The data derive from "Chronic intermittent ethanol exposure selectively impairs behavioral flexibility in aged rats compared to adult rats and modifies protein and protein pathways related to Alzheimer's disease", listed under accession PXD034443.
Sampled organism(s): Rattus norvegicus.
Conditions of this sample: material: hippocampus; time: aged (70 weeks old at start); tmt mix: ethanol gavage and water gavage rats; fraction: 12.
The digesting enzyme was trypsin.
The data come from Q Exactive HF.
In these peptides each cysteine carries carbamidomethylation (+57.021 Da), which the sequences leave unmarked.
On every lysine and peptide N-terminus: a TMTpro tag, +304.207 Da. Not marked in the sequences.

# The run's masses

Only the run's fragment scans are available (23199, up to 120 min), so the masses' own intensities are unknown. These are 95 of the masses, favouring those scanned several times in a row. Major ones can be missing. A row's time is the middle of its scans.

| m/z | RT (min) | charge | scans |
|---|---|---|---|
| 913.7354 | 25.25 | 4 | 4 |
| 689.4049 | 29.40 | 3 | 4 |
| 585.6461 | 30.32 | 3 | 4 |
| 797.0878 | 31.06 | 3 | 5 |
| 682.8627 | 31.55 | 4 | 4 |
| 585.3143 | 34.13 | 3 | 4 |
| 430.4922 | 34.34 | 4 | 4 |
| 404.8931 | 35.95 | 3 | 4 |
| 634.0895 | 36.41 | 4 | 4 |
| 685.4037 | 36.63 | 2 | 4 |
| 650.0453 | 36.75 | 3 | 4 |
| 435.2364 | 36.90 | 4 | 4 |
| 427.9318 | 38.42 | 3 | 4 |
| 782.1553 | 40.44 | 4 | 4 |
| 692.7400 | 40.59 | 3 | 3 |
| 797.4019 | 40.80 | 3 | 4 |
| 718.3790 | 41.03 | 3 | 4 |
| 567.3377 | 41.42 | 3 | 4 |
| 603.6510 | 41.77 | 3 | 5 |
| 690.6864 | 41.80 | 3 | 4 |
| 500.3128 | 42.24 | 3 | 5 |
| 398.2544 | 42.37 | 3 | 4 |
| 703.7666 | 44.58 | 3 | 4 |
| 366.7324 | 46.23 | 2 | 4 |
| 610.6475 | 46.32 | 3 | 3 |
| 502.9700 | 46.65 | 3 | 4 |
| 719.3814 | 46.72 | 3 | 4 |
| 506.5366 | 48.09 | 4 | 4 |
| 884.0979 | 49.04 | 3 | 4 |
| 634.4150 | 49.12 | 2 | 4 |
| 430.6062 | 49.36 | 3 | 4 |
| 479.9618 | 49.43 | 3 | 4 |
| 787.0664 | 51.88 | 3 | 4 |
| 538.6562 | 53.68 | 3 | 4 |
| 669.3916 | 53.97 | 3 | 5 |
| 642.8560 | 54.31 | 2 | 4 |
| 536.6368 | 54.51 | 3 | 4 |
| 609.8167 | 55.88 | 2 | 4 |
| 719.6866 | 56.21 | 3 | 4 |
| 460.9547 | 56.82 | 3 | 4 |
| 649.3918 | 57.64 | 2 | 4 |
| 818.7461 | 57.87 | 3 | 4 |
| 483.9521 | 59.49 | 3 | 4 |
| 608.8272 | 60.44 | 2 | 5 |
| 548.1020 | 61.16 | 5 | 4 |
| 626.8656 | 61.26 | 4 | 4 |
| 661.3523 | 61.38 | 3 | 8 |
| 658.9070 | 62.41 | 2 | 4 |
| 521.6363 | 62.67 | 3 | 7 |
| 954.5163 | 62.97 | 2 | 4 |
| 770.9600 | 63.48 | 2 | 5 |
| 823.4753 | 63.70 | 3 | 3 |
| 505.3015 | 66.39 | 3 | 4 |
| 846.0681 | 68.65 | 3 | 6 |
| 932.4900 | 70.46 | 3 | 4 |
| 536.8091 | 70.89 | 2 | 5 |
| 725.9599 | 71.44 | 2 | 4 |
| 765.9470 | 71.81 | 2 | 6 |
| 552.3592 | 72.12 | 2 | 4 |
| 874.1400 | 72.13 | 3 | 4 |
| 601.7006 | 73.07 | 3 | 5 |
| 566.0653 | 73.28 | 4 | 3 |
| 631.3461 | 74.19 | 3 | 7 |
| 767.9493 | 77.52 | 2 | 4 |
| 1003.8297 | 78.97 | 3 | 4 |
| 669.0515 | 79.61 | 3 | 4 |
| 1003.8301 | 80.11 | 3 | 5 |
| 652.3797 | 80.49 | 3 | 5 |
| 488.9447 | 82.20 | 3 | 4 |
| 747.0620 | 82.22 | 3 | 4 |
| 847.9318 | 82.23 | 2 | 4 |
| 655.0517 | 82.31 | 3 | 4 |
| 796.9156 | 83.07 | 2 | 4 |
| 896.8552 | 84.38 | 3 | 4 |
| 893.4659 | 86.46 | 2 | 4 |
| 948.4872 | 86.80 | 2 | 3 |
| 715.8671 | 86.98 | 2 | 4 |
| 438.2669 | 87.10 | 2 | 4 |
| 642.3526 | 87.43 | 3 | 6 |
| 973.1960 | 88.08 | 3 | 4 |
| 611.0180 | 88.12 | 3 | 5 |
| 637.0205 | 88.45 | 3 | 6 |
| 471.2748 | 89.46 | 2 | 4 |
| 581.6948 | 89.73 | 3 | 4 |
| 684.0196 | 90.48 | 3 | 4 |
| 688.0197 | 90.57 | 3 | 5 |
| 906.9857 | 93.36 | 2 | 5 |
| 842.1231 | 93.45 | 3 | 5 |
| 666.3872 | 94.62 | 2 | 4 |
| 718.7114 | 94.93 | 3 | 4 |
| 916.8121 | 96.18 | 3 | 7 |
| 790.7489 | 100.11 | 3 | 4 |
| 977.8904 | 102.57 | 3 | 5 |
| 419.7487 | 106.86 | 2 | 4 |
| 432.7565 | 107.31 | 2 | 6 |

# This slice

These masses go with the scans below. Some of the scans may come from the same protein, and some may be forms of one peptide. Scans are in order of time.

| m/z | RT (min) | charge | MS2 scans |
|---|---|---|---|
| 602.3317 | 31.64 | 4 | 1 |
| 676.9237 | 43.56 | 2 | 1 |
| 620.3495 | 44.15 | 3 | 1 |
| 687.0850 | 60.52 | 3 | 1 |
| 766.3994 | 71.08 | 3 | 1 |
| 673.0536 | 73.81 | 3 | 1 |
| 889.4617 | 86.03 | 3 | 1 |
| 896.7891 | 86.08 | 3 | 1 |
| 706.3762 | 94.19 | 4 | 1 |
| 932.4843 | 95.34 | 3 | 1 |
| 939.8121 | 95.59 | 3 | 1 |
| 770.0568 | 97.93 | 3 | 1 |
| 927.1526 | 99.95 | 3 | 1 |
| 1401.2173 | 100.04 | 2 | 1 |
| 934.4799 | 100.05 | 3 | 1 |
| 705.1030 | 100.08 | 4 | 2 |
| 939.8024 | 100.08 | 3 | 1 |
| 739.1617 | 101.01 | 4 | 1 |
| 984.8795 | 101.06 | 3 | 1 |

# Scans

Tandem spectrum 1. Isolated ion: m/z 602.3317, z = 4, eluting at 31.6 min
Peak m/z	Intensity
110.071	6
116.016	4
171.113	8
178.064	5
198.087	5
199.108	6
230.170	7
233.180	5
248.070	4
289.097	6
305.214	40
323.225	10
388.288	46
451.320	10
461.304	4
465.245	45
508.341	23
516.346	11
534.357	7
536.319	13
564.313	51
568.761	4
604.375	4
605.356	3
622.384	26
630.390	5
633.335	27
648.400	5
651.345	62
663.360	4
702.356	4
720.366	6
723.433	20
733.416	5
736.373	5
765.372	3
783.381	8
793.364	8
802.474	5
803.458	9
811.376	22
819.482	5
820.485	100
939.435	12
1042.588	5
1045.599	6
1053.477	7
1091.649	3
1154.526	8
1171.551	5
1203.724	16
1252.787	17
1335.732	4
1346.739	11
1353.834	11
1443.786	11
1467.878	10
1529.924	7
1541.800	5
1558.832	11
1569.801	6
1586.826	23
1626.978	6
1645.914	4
Candidate sequences:
1. CVSCQNTKPTNGK, almost certain, 99%
Assignments: 171.113 PT-CO internal, 199.108 PT internal, 248.070 SC internal, 289.097 CQ internal, 305.214 whole tag, 451.320 y1, 465.245 b1, 508.341 y2, 516.346 TK-H2O internal, 534.357 TK internal, 536.319 a2, 564.313 b2, 604.375 y3-H2O, 605.356 y3-NH3, 622.384 y3, 630.390 NTK-H2O internal, 633.335 b3-H2O, 648.400 NTK internal, 651.345 b3, 723.433 y4, 783.381 a4, 793.364 b4-H2O, 802.474 y5-H2O, 803.458 y5-NH3, 811.376 b4, 820.485 y5, 939.435 b5, 1053.477 b6, 1154.526 b7, 1252.787 y6, 1353.834 y7, 1467.878 y8, 1558.832 a8, 1569.801 b8-NH3, 1586.826 b8

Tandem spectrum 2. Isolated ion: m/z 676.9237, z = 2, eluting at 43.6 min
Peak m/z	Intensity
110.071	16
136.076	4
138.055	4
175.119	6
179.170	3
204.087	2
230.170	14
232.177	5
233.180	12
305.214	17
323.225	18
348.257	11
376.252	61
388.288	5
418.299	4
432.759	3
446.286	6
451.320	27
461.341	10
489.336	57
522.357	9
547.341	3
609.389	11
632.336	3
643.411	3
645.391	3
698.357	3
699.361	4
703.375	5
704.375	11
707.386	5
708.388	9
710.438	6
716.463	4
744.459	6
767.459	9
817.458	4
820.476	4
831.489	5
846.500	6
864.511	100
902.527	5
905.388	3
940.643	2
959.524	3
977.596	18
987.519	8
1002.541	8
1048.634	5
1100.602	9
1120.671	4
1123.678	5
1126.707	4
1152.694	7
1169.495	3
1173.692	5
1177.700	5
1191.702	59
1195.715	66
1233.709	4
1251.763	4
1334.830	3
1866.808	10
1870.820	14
Candidate sequences:
1. ALPGTSAK, almost certain, 99%
Assignments: 305.214 whole tag, 348.257 a1, 376.252 b1, 432.759 y6²⁺, 451.320 y1, 461.341 a2, 489.336 b2, 522.357 y2, 609.389 y3, 643.411 b4, 710.438 y4, 716.463 a5, 744.459 b5, 767.459 y5, 831.489 b6, 846.500 y6-H2O, 864.511 y6, 902.527 b7, 977.596 y7

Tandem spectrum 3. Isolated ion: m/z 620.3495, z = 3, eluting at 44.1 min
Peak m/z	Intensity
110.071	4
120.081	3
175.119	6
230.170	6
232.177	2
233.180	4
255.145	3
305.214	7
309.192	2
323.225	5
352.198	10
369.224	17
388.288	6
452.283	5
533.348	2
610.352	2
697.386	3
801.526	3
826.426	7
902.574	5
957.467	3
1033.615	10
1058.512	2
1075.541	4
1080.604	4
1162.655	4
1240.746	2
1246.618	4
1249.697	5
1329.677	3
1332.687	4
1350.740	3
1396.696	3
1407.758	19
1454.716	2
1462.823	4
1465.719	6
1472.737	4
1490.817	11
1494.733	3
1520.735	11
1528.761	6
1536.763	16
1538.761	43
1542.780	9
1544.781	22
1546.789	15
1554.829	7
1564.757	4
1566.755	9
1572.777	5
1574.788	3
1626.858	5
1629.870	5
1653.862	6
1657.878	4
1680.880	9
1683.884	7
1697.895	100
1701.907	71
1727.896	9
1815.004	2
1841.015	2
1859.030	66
Candidate sequences:
1. FGTSEMTKPPR, almost certain, 99%
Assignments: 120.081 imm. F, 175.119 y1, 255.145 y2-NH3, 305.214 whole tag, 352.198 y3-NH3, 369.224 y3, 452.283 b1, 610.352 b3, 697.386 b4, 801.526 y4, 826.426 b5, 902.574 y5, 957.467 b6, 1033.615 y6, 1058.512 b7, 1162.655 y7, 1249.697 y8, 1350.740 y9, 1407.758 y10, 1462.823 a8, 1490.817 b8, 1859.030 parent

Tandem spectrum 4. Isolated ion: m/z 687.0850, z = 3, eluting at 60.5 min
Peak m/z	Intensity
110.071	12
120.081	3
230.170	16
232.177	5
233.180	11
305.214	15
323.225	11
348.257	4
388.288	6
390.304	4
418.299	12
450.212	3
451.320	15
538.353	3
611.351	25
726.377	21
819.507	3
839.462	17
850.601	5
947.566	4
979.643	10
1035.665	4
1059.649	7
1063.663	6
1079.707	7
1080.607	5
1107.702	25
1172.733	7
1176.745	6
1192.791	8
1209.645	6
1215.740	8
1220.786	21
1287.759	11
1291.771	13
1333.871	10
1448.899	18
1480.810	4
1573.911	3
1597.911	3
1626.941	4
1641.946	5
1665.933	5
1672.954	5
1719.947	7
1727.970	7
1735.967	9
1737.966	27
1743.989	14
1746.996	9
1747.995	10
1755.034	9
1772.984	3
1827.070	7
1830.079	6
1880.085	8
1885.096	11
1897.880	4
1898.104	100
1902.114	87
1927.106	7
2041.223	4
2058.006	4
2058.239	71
Candidate sequences:
1. LKEQLLDCK, almost certain, 99%
Assignments: 305.214 whole tag, 390.304 a1, 418.299 b1, 451.320 y1, 611.351 y2, 726.377 y3, 839.462 y4, 850.601 b2, 979.643 b3, 1079.707 a4, 1080.607 y6, 1107.702 b4, 1192.791 a5, 1209.645 y7, 1220.786 b5, 1333.871 b6, 1448.899 b7, 1641.946 y8

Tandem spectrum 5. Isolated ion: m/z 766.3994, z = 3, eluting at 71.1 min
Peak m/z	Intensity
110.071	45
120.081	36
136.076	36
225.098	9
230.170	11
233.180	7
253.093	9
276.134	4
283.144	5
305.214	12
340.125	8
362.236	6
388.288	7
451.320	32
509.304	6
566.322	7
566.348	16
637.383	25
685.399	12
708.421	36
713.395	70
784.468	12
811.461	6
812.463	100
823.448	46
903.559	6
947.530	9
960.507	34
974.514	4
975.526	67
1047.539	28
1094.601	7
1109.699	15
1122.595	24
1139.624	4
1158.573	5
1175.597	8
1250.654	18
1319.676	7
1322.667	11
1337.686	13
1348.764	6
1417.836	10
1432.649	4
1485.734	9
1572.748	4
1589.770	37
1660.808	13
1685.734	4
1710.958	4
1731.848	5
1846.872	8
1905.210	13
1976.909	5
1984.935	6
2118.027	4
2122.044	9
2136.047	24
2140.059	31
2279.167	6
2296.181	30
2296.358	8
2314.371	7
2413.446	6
Candidate sequences:
1. GFGFVYFQSHDAADK, almost certain, 99%
Assignments: 110.071 imm. H, 120.081 imm. F, 136.076 imm. Y, 225.098 SH internal, 253.093 HD internal, 276.134 FQ internal, 305.214 whole tag, 340.125 SHD internal, 362.236 b1, 451.320 y1, 509.304 b2, 566.322 b3, 566.348 y2, 637.383 y3, 685.399 a4, 708.421 y4, 713.395 b4, 784.468 a5, 812.463 b5, 823.448 y5, 947.530 a6, 960.507 y6, 975.526 b6, 1047.539 y7, 1094.601 a7, 1122.595 b7, 1158.573 y8-NH3, 1175.597 y8, 1250.654 b8, 1319.676 b9-H2O, 1322.667 y9, 1337.686 b9, 1485.734 y10, 1572.748 b11-NH3, 1589.770 b11, 1660.808 b12, 1731.848 b13, 1846.872 b14

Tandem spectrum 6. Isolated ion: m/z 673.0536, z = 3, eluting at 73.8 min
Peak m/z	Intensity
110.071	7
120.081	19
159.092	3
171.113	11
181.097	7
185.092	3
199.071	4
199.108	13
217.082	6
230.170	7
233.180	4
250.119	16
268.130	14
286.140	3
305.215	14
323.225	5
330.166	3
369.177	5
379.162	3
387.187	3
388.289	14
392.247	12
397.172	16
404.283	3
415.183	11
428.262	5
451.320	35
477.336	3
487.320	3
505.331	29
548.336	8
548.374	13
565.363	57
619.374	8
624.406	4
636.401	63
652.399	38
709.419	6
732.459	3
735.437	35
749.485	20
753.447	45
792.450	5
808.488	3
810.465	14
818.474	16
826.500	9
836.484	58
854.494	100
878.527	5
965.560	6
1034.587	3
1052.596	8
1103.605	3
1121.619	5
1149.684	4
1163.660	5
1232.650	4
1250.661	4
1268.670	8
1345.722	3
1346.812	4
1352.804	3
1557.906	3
Candidate sequences:
1. SIFTTPTSELANK, almost certain, 99%
Assignments: 120.081 imm. F, 171.113 TP-CO internal, 181.097 TP-H2O internal, 199.071 SE-H2O internal, 199.108 TP internal, 217.082 SE internal, 268.130 PTS-H2O internal, 286.140 PTS internal, 305.215 whole tag, 330.166 SEL internal, 387.187 TPTS internal, 392.247 b1, 415.183 PTSE internal, 451.320 y1, 477.336 a2, 487.320 b2-H2O, 505.331 b2, 548.336 y2-NH3, 565.363 y2, 619.374 y3-NH3, 624.406 a3, 636.401 y3, 652.399 b3, 732.459 y4-NH3, 735.437 b4-H2O, 749.485 y4, 753.447 b4, 826.500 a5, 836.484 b5-H2O, 854.494 b5, 878.527 y5, 965.560 y6, 1034.587 b7-H2O, 1052.596 b7, 1121.619 b8-H2O, 1163.660 y8, 1250.661 b9-H2O, 1268.670 b9

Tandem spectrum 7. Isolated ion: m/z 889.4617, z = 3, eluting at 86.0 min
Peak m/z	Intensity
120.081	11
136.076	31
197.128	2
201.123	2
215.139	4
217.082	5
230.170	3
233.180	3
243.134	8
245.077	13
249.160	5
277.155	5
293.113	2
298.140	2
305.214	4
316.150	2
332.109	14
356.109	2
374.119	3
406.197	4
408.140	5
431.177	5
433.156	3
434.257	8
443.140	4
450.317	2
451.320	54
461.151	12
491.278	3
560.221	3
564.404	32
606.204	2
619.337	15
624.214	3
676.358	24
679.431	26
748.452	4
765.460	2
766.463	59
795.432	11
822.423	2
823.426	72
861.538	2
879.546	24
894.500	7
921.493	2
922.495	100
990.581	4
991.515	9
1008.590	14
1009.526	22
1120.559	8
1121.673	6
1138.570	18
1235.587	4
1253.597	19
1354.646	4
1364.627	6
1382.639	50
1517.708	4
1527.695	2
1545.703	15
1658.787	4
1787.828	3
Candidate sequences:
1. EGQGFVSEDEYLEISDIK, almost certain, 99%
Assignments: 120.081 imm. F, 136.076 imm. Y, 201.123 IS internal, 215.139 LE-CO internal, 217.082 SE internal, 243.134 LE internal, 245.077 ED internal, 249.160 YL-CO internal, 277.155 YL internal, 293.113 EY internal, 298.140 VSE-H2O internal, 305.214 whole tag, 316.150 VSE internal, 332.109 SED internal, 356.109 EDE-H2O internal, 374.119 EDE internal, 406.197 EYL internal, 408.140 DEY internal, 431.177 VSED internal, 434.257 b1, 451.320 y1, 461.151 SEDE internal, 491.278 b2, 564.404 y2, 619.337 b3, 676.358 b4, 679.431 y3, 748.452 y4-H2O, 766.463 y4, 795.432 a5, 823.426 b5, 861.538 y5-H2O, 879.546 y5, 894.500 a6, 922.495 b6, 990.581 y6-H2O, 991.515 b7-H2O, 1008.590 y6, 1009.526 b7, 1120.559 b8-H2O, 1121.673 y7, 1138.570 b8, 1235.587 b9-H2O, 1253.597 b9, 1354.646 a10, 1364.627 b10-H2O, 1382.639 b10, 1517.708 a11, 1527.695 b11-H2O, 1545.703 b11, 1658.787 b12, 1787.828 b13

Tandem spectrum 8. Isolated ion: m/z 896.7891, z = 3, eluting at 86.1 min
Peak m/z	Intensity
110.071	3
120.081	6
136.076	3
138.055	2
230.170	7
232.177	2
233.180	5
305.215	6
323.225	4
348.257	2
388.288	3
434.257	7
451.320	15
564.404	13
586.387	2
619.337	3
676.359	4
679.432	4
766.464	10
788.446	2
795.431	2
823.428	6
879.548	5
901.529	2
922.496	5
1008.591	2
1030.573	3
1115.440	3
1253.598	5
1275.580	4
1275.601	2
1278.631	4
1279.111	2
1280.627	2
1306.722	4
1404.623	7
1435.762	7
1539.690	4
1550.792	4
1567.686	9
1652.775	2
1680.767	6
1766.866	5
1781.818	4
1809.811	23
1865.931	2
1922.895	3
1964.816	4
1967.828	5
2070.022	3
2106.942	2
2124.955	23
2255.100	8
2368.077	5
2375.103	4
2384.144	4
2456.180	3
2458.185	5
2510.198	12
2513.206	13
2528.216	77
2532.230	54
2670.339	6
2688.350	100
Relative to scan 7, the neutral mass is about 21.98 Da heavier. Recurring here: scan 7's b6, b9, y1, y2, y3, y4, y5 and y6. Shifted by that mass: that scan's b10 to 1404.623, b11 to 1567.686, b12 to 1680.767, b13 to 1809.811.
Candidate sequences:
1. EGQGFVSEDEYLEISDIK + a sodium ion in place of a proton (+21.982 Da) (site open), highly likely, 90%
Assignments: 120.081 imm. F, 136.076 imm. Y, 305.215 whole tag, 434.257 b1, 451.320 y1, 564.404 y2, 619.337 b3, 676.359 b4, 679.432 y3, 766.464 y4, 795.431 a5, 823.428 b5, 879.548 y5, 922.496 b6, 1008.591 y6, 1253.598 b9, 1404.623 b10, 1435.762 y9, 1539.690 a11, 1550.792 y10, 1567.686 b11, 1652.775 a12, 1680.767 b12, 1766.866 y12, 1781.818 a13, 1809.811 b13, 1865.931 y13, 1922.895 b14, 2070.022 y15, 2106.942 b16-H2O, 2124.955 b16, 2255.100 y17, 2688.350 parent

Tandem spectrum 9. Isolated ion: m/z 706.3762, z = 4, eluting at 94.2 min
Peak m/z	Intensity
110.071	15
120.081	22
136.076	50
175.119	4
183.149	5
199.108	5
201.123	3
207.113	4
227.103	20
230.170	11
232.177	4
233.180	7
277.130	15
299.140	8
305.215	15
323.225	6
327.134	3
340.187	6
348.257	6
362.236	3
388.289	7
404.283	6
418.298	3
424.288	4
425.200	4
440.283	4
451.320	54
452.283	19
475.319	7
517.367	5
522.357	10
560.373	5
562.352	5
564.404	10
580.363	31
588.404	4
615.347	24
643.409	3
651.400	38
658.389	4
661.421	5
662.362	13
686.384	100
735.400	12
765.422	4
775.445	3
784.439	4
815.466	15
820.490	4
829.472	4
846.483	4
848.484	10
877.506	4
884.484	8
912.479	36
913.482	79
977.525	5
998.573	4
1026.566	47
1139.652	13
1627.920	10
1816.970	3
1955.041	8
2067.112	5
Candidate sequences:
1. FPEGLVTGSLPASCQQALPFGSVR, highly likely, 90%
Assignments: 120.081 imm. F, 175.119 y1, 305.215 whole tag, 424.288 a1, 452.283 b1, 662.362 y6, 735.400 b4, 775.445 y7, 820.490 a5, 846.483 y8, 848.484 b5

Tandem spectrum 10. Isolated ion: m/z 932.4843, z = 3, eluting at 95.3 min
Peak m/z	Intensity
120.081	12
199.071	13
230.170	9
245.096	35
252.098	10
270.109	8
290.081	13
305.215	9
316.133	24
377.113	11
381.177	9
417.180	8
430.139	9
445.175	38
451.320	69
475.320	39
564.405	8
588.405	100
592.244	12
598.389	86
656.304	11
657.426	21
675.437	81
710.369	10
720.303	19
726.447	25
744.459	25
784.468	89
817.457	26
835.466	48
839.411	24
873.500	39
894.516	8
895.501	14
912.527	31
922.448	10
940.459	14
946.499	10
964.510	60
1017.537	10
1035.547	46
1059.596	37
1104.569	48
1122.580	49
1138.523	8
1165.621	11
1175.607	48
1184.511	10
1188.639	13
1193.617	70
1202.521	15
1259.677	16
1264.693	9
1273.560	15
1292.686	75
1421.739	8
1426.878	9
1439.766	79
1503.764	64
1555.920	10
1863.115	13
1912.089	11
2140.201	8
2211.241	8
Candidate sequences:
1. GILSCEASAVPM[+15.9949]AEFQWFK, almost certain, 99%
Assignments: 120.081 imm. F, 245.096 PM[+15.9949] internal, 290.081 CE internal, 305.215 whole tag, 316.133 PM[+15.9949]A internal, 377.113 SCE internal, 445.175 PM[+15.9949]AE internal, 451.320 y1, 475.320 b2, 588.405 b3, 592.244 PM[+15.9949]AEF internal, 598.389 y2, 657.426 b4-H2O, 675.437 b4, 720.303 PM[+15.9949]AEFQ internal, 784.468 y3, 817.457 b5-H2O, 835.466 b5, 894.516 y4-H2O, 895.501 y4-NH3, 912.527 y4, 946.499 b6-H2O, 964.510 b6, 1017.537 b7-H2O, 1035.547 b7, 1059.596 y5, 1104.569 b8-H2O, 1122.580 b8, 1165.621 a9, 1175.607 b9-H2O, 1188.639 y6, 1193.617 b9, 1259.677 y7, 1264.693 a10, 1292.686 b10, 1439.766 y9-CH4SO, 1503.764 y9

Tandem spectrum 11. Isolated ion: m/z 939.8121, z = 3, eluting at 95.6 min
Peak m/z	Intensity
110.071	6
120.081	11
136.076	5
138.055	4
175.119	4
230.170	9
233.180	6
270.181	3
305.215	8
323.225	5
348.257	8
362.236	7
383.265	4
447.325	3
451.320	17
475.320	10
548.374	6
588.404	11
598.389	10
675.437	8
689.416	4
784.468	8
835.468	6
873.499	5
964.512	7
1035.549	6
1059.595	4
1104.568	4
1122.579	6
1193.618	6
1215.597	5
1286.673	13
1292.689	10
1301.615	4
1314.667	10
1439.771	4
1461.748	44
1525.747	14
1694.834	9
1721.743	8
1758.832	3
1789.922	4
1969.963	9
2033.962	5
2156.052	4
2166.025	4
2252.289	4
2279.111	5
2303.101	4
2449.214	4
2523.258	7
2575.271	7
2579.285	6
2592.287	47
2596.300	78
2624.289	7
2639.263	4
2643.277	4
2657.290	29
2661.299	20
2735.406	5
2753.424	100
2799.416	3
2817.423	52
Compared with scan 10, this peptide measures about 21.98 Da heavier. Recurring here: that scan's b7, b8, b9, b10, y1, y2, y3 and y5. Shifted by that mass: scan 10's y9 to 1525.747.
Candidate sequences:
1. GILSCEASAVPM[+15.9949]AEFQWFK with a sodium ion in place of a proton (+21.982 Da); the site is not settled, highly likely, 85%
2. GILSCEASAVP[+15.9949]MAEFQWFK with a sodium ion in place of a proton (+21.982 Da); the site is not settled, less likely, 5%
Localization is not certain.
Assignments (top candidate): 120.081 imm. F, 305.215 whole tag, 362.236 b1, 447.325 a2, 451.320 y1, 475.320 b2, 588.404 b3, 598.389 y2, 675.437 b4, 784.468 y3, 835.468 b5, 964.512 b6, 1035.549 b7, 1059.595 y5, 1104.568 b8-H2O, 1122.579 b8, 1193.618 b9, 1292.689 b10, 1461.748 y9-CH4SO, 1525.747 y9, 1694.834 b14-CH4SO, 1758.832 b14, 1789.922 y13-CH4SO, 1969.963 b16-CH4SO, 2033.962 b16, 2156.052 b17-CH4SO, 2166.025 y16-CH4SO, 2279.111 y17-CH4SO, 2303.101 b18-CH4SO, 2817.423 parent

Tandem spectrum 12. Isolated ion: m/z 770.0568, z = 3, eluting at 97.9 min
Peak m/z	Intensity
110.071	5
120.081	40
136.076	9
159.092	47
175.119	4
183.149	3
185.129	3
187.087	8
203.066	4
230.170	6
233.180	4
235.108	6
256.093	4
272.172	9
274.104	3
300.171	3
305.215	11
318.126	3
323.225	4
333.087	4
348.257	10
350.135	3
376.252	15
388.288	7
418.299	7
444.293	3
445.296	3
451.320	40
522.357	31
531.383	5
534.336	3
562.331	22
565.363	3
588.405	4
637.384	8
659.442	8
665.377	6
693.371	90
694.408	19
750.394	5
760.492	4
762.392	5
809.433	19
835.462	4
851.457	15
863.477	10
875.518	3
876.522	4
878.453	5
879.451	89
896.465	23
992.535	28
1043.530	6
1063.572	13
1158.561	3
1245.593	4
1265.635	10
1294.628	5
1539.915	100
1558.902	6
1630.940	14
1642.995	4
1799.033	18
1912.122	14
Candidate sequences:
1. AWMWLASDFSDGDAK, almost certain, 99%
Assignments: 120.081 imm. F, 159.092 imm. W, 185.129 LA internal, 203.066 SD internal, 235.108 FS internal, 256.093 ASD-H2O internal, 274.104 ASD internal, 300.171 WL internal, 305.215 whole tag, 318.126 WM internal, 348.257 a1, 350.135 SDF internal, 376.252 b1, 451.320 y1, 522.357 y2, 534.336 a2, 562.331 b2, 637.384 y3, 665.377 a3, 693.371 b3, 694.408 y4, 809.433 y5, 851.457 a4, 878.453 y6-H2O, 879.451 b4, 896.465 y6, 992.535 b5, 1043.530 y7, 1063.572 b6, 1158.561 y8, 1245.593 y9, 1265.635 b8

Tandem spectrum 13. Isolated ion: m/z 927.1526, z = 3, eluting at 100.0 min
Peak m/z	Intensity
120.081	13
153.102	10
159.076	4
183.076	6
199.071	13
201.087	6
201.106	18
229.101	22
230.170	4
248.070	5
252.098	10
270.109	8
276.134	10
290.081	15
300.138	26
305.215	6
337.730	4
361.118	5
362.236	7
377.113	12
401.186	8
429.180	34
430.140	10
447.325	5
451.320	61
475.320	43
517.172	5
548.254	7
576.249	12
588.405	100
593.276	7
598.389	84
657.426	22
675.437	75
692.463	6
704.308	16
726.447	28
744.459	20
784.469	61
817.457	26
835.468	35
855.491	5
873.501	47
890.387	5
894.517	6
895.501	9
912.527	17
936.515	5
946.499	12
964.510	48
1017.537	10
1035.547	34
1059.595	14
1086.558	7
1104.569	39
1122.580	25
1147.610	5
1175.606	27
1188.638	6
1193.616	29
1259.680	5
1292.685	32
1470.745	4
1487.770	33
Relative to scan 10, this peptide measures about 16.00 Da lighter. The peaks in common include scan 10's b10, y1, y2, y3, y4, y5, y6 and y7. Shifted by that mass: that scan's y9 to 1487.770.
Candidate sequences:
1. GILSCEASAVPMAEFQWFK, almost certain, 99%
Assignments: 120.081 imm. F, 159.076 AS internal, 183.076 EA-H2O internal, 201.087 EA internal, 201.106 PM-CO internal, 229.101 PM internal, 248.070 SC internal, 276.134 FQ internal, 290.081 CE internal, 300.138 PMA internal, 305.215 whole tag, 361.118 CEA internal, 362.236 b1, 377.113 SCE internal, 429.180 PMAE internal, 447.325 a2, 451.320 y1, 475.320 b2, 576.249 PMAEF internal, 588.405 b3, 598.389 y2, 657.426 b4-H2O, 675.437 b4, 704.308 PMAEFQ internal, 784.469 y3, 817.457 b5-H2O, 835.468 b5, 894.517 y4-H2O, 895.501 y4-NH3, 912.527 y4, 936.515 a6, 946.499 b6-H2O, 964.510 b6, 1017.537 b7-H2O, 1035.547 b7, 1059.595 y5, 1104.569 b8-H2O, 1122.580 b8, 1175.606 b9-H2O, 1188.638 y6, 1193.616 b9, 1259.680 y7, 1292.685 b10, 1470.745 y9-NH3, 1487.770 y9

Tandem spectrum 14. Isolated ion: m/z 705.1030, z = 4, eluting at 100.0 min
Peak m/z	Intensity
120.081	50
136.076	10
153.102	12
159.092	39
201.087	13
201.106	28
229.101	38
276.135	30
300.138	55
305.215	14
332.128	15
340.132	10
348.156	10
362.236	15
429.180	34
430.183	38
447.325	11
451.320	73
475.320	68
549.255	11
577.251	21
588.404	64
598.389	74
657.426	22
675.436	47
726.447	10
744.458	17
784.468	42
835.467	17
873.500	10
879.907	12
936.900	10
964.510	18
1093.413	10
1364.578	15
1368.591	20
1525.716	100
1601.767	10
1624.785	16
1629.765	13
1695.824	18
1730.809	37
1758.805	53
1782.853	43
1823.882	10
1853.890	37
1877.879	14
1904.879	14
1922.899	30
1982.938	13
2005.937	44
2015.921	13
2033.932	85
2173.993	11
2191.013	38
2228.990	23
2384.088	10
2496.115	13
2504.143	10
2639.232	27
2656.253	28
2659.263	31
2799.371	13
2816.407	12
Compared with scan 13, the neutral mass is about 37.95 Da heavier. The peaks in common include scan 13's b2, b3, b4, b5, b6, y1, y2 and y3. Moved by the same mass: scan 13's y9 to 1525.716.
Candidate sequences:
1. GILSCEASAVPMAEFQWFK plus a calcium ion in place of two protons (+37.947 Da), site not determined, highly likely, 90%
Assignments: 120.081 imm. F, 159.092 imm. W, 201.087 EA internal, 201.106 PM-CO internal, 229.101 PM internal, 276.135 FQ internal, 300.138 PMA internal, 305.215 whole tag, 362.236 b1, 447.325 a2, 451.320 y1, 475.320 b2, 588.404 b3, 598.389 y2, 657.426 b4-H2O, 675.436 b4, 784.468 y3, 835.467 b5, 964.510 b6, 1525.716 y9, 1624.785 y10, 1695.824 y11, 1730.809 a14, 1758.805 b14, 1782.853 y12, 1853.890 y13, 1982.938 y14, 2005.937 a16, 2015.921 b16-H2O, 2033.932 b16

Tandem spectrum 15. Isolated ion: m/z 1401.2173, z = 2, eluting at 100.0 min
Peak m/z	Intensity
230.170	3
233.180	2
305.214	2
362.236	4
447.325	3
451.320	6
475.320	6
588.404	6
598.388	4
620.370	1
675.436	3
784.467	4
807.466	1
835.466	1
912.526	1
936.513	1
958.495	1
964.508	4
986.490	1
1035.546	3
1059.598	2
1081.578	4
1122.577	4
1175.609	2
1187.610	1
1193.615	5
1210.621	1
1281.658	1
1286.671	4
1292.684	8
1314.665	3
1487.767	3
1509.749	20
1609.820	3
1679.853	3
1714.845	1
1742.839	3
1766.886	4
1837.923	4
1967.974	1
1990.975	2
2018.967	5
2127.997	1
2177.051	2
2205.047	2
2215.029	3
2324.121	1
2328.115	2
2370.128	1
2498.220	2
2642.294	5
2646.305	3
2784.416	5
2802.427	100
Relative to scan 11, this peptide measures about 15.99 Da lighter. Recurring here: that scan's b7, b8, b9, b10, y1, y2, y3 and y5. Shifted by that mass: scan 11's b14 to 1742.839, y9 to 1509.749.
Candidate sequences:
1. GILSCEASAVPMAEFQWFK and a sodium ion in place of a proton (+21.982 Da), position not fixed by the fragments, highly likely, 90%
Assignments: 305.214 whole tag, 362.236 b1, 447.325 a2, 451.320 y1, 475.320 b2, 588.404 b3, 598.388 y2, 675.436 b4, 784.467 y3, 835.466 b5, 912.526 y4, 936.513 a6, 964.508 b6, 1035.546 b7, 1059.598 y5, 1122.577 b8, 1175.609 b9-H2O, 1193.615 b9, 1210.621 y6, 1281.658 y7, 1292.684 b10, 1509.749 y9, 1679.853 y11, 1714.845 a14, 1742.839 b14, 1766.886 y12, 1837.923 y13

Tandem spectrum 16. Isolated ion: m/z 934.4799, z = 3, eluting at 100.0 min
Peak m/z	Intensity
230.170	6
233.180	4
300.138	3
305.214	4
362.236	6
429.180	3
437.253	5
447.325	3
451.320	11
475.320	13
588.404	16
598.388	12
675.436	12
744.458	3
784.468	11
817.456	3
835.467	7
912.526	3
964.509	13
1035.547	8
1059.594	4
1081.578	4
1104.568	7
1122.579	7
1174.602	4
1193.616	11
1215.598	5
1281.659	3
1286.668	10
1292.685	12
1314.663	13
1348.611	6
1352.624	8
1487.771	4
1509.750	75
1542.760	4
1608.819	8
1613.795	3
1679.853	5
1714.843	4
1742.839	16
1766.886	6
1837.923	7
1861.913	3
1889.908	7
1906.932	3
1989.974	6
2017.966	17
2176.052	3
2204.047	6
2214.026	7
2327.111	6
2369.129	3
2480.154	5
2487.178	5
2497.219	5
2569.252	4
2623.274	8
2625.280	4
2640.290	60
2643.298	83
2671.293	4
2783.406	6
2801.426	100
Same neutral mass as scan 15, in a different charge state and at about the same time. Shared peaks include scan 15's y3, y4, y5, y7, y9, y11, y12 and y13.
Candidate sequences:
1. GILSCEASAVPMAEFQWFK + a sodium ion in place of a proton (+21.982 Da) (site open), highly likely, 90%
Assignments: 300.138 PMA internal, 305.214 whole tag, 362.236 b1, 447.325 a2, 451.320 y1, 475.320 b2, 588.404 b3, 598.388 y2, 675.436 b4, 784.468 y3, 817.456 b5-H2O, 835.467 b5, 912.526 y4, 964.509 b6, 1035.547 b7, 1059.594 y5, 1104.568 b8-H2O, 1122.579 b8, 1193.616 b9, 1281.659 y7, 1292.685 b10, 1509.750 y9, 1608.819 y10, 1679.853 y11, 1714.843 a14, 1742.839 b14, 1766.886 y12, 1837.923 y13, 1861.913 a15, 1889.908 b15, 1989.974 a16, 2017.966 b16, 2176.052 a17, 2204.047 b17, 2214.026 y16, 2327.111 y17, 2801.426 parent

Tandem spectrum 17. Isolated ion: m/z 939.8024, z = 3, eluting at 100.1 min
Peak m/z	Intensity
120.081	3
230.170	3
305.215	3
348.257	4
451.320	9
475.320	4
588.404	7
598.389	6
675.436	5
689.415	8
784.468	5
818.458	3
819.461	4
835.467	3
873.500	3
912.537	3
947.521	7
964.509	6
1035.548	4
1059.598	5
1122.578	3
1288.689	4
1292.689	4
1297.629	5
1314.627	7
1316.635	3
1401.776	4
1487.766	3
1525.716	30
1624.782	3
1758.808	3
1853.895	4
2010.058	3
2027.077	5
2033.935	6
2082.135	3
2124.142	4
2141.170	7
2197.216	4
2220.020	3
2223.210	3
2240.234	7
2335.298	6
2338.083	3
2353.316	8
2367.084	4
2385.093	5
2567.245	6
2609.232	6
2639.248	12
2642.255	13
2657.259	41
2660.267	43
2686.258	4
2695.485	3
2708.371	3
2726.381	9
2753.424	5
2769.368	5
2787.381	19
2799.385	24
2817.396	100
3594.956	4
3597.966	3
Same neutral mass as scan 14, at another charge and at about the same time. Shared peaks include that scan's b14, b16, y1, y2, y3, y9, y10 and y13.
Candidate sequences:
1. GILSCEASAVPMAEFQWFK plus a calcium ion in place of two protons (+37.947 Da), site not determined, highly likely, 90%
Assignments: 120.081 imm. F, 305.215 whole tag, 451.320 y1, 475.320 b2, 588.404 b3, 598.389 y2, 675.436 b4, 784.468 y3, 835.467 b5, 964.509 b6, 1035.548 b7, 1059.598 y5, 1122.578 b8, 1292.689 b10, 1297.629 y7, 1525.716 y9, 1624.782 y10, 1758.808 b14, 1853.895 y13, 2033.935 b16, 2220.020 b17, 2367.084 b18, 2817.396 parent

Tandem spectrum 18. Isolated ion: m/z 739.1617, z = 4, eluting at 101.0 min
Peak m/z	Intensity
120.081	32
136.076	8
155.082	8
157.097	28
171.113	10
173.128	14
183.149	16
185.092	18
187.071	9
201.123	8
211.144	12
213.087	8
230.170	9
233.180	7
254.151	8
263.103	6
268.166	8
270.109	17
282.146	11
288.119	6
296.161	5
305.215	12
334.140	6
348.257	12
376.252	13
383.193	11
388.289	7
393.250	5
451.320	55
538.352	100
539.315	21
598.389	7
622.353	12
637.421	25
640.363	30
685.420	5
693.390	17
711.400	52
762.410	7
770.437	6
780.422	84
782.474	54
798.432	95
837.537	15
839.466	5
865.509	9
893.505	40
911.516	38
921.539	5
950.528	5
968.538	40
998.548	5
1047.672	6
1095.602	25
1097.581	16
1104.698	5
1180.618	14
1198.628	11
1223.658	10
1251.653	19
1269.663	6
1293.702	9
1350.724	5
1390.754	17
Candidate sequences:
1. AYTASLGETAVAFDFGPLVTVSK picked at isotope +1, almost certain, 99%
Assignments: 120.081 imm. F, 136.076 imm. Y, 155.082 GP internal, 171.113 LG internal, 173.128 SL-CO internal, 183.149 PL-CO internal, 187.071 GE internal, 201.123 SL internal, 211.144 PL internal, 263.103 FD internal, 268.166 GPL internal, 270.109 GET-H2O internal, 288.119 GET internal, 305.215 whole tag, 334.140 AFD internal, 348.257 a1, 376.252 b1, 451.320 y1, 538.352 y2, 539.315 b2, 622.353 b3-H2O, 637.421 y3, 640.363 b3, 693.390 b4-H2O, 711.400 b4, 770.437 a5, 780.422 b5-H2O, 798.432 b5, 837.537 y5, 893.505 b6-H2O, 911.516 b6, 950.528 b7-H2O, 968.538 b7, 1047.672 y7, 1097.581 b8, 1104.698 y8, 1180.618 b9-H2O, 1198.628 b9, 1251.653 b10-H2O, 1269.663 b10, 1350.724 b11-H2O

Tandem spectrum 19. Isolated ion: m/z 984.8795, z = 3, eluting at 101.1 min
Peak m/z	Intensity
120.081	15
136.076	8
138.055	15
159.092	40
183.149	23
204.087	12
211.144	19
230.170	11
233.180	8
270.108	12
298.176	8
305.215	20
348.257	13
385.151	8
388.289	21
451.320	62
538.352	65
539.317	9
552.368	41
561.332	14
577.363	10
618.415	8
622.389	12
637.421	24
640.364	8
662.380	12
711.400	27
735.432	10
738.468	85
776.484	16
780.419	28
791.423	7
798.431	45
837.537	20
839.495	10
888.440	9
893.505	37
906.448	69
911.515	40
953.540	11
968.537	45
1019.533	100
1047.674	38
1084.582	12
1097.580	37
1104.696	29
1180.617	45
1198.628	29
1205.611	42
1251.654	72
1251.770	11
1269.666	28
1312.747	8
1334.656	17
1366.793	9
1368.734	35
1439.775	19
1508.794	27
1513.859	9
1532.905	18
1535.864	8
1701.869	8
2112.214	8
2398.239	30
Candidate sequences:
1. AYTASLGETAVAFDFGPLVTVSK, almost certain, 99%
Assignments: 120.081 imm. F, 136.076 imm. Y, 183.149 PL-CO internal, 211.144 PL internal, 305.215 whole tag, 348.257 a1, 451.320 y1, 538.352 y2, 539.317 b2, 637.421 y3, 640.364 b3, 711.400 b4, 738.468 y4, 780.419 b5-H2O, 798.431 b5, 837.537 y5, 893.505 b6-H2O, 911.515 b6, 968.537 b7, 1047.674 y7, 1097.580 b8, 1104.696 y8, 1180.617 b9-H2O, 1198.628 b9, 1251.654 b10-H2O, 1251.770 y9, 1269.666 b10, 1366.793 y10, 1368.734 b11, 1439.775 b12, 1513.859 y11, 1701.869 b14

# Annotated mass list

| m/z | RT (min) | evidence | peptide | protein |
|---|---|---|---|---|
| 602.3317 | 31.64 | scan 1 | CVSCQNTKPTNGK | Ranbp2 |
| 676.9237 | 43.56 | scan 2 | ALPGTSAK | Ranbp2 |
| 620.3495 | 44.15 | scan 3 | FGTSEMTKPPR | Ranbp2 |
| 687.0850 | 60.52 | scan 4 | LKEQLLDCK | Ranbp2 |
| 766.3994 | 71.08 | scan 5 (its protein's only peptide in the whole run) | GFGFVYFQSHDAADK | Hnrnpa0 (rests on one peptide) |
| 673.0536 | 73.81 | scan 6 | SIFTTPTSELANK | Ranbp2 |
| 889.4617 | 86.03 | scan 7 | EGQGFVSEDEYLEISDIK | Opcml |
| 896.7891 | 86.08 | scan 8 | EGQGFVSEDEYLEISDIK, carrying a sodium ion in place of a proton (+21.982 Da) at an undetermined site | Opcml |
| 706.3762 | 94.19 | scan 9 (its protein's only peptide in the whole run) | FPEGLVTGSLPASCQQALPFGSVR | Cep41 (rests on one peptide) |
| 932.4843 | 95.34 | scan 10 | GILSCEASAVPM[+15.9949]AEFQWFK | Opcml |
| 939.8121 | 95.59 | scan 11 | GILSCEASAVPM[+15.9949]AEFQWFK + a sodium ion in place of a proton (+21.982 Da) (site open) (site uncertain) | Opcml |
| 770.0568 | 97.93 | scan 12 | AWMWLASDFSDGDAK | Ranbp2 |
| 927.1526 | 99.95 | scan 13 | GILSCEASAVPMAEFQWFK | Opcml |
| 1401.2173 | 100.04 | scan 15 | GILSCEASAVPMAEFQWFK with a sodium ion in place of a proton (+21.982 Da) (unlocalised) | Opcml |
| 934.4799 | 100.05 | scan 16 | GILSCEASAVPMAEFQWFK and a sodium ion in place of a proton (+21.982 Da), position not fixed by the fragments | Opcml |
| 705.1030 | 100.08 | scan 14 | GILSCEASAVPMAEFQWFK, carrying a calcium ion in place of two protons (+37.947 Da) at an undetermined site | Opcml |
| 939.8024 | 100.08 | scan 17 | GILSCEASAVPMAEFQWFK plus a calcium ion in place of two protons (+37.947 Da), site not determined | Opcml |
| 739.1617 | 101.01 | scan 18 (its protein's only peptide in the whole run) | AYTASLGETAVAFDFGPLVTVSK picked at isotope +1 | Nup88 (rests on one peptide) |
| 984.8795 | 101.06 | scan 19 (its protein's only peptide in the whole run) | AYTASLGETAVAFDFGPLVTVSK | Nup88 (rests on one peptide) |

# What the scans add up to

- Scans 1, 2, 3, 4, 6 and 12: 6 peptides of E3 SUMO-protein ligase RanBP2 (Ranbp2, A0A8I5YC36). These scans cover residues 134-142, 543-550, 1134-1146, 1366-1378, 1576-1586 and 1979-1993 of its 3114 residues.
- Scans 7, 8, 10, 11, 13, 14, 15, 16 and 17: 2 peptides of Opioid-binding protein/cell adhesion molecule (Opcml, P32736). These scans cover residues 176-193 and 240-258 of its 345 residues.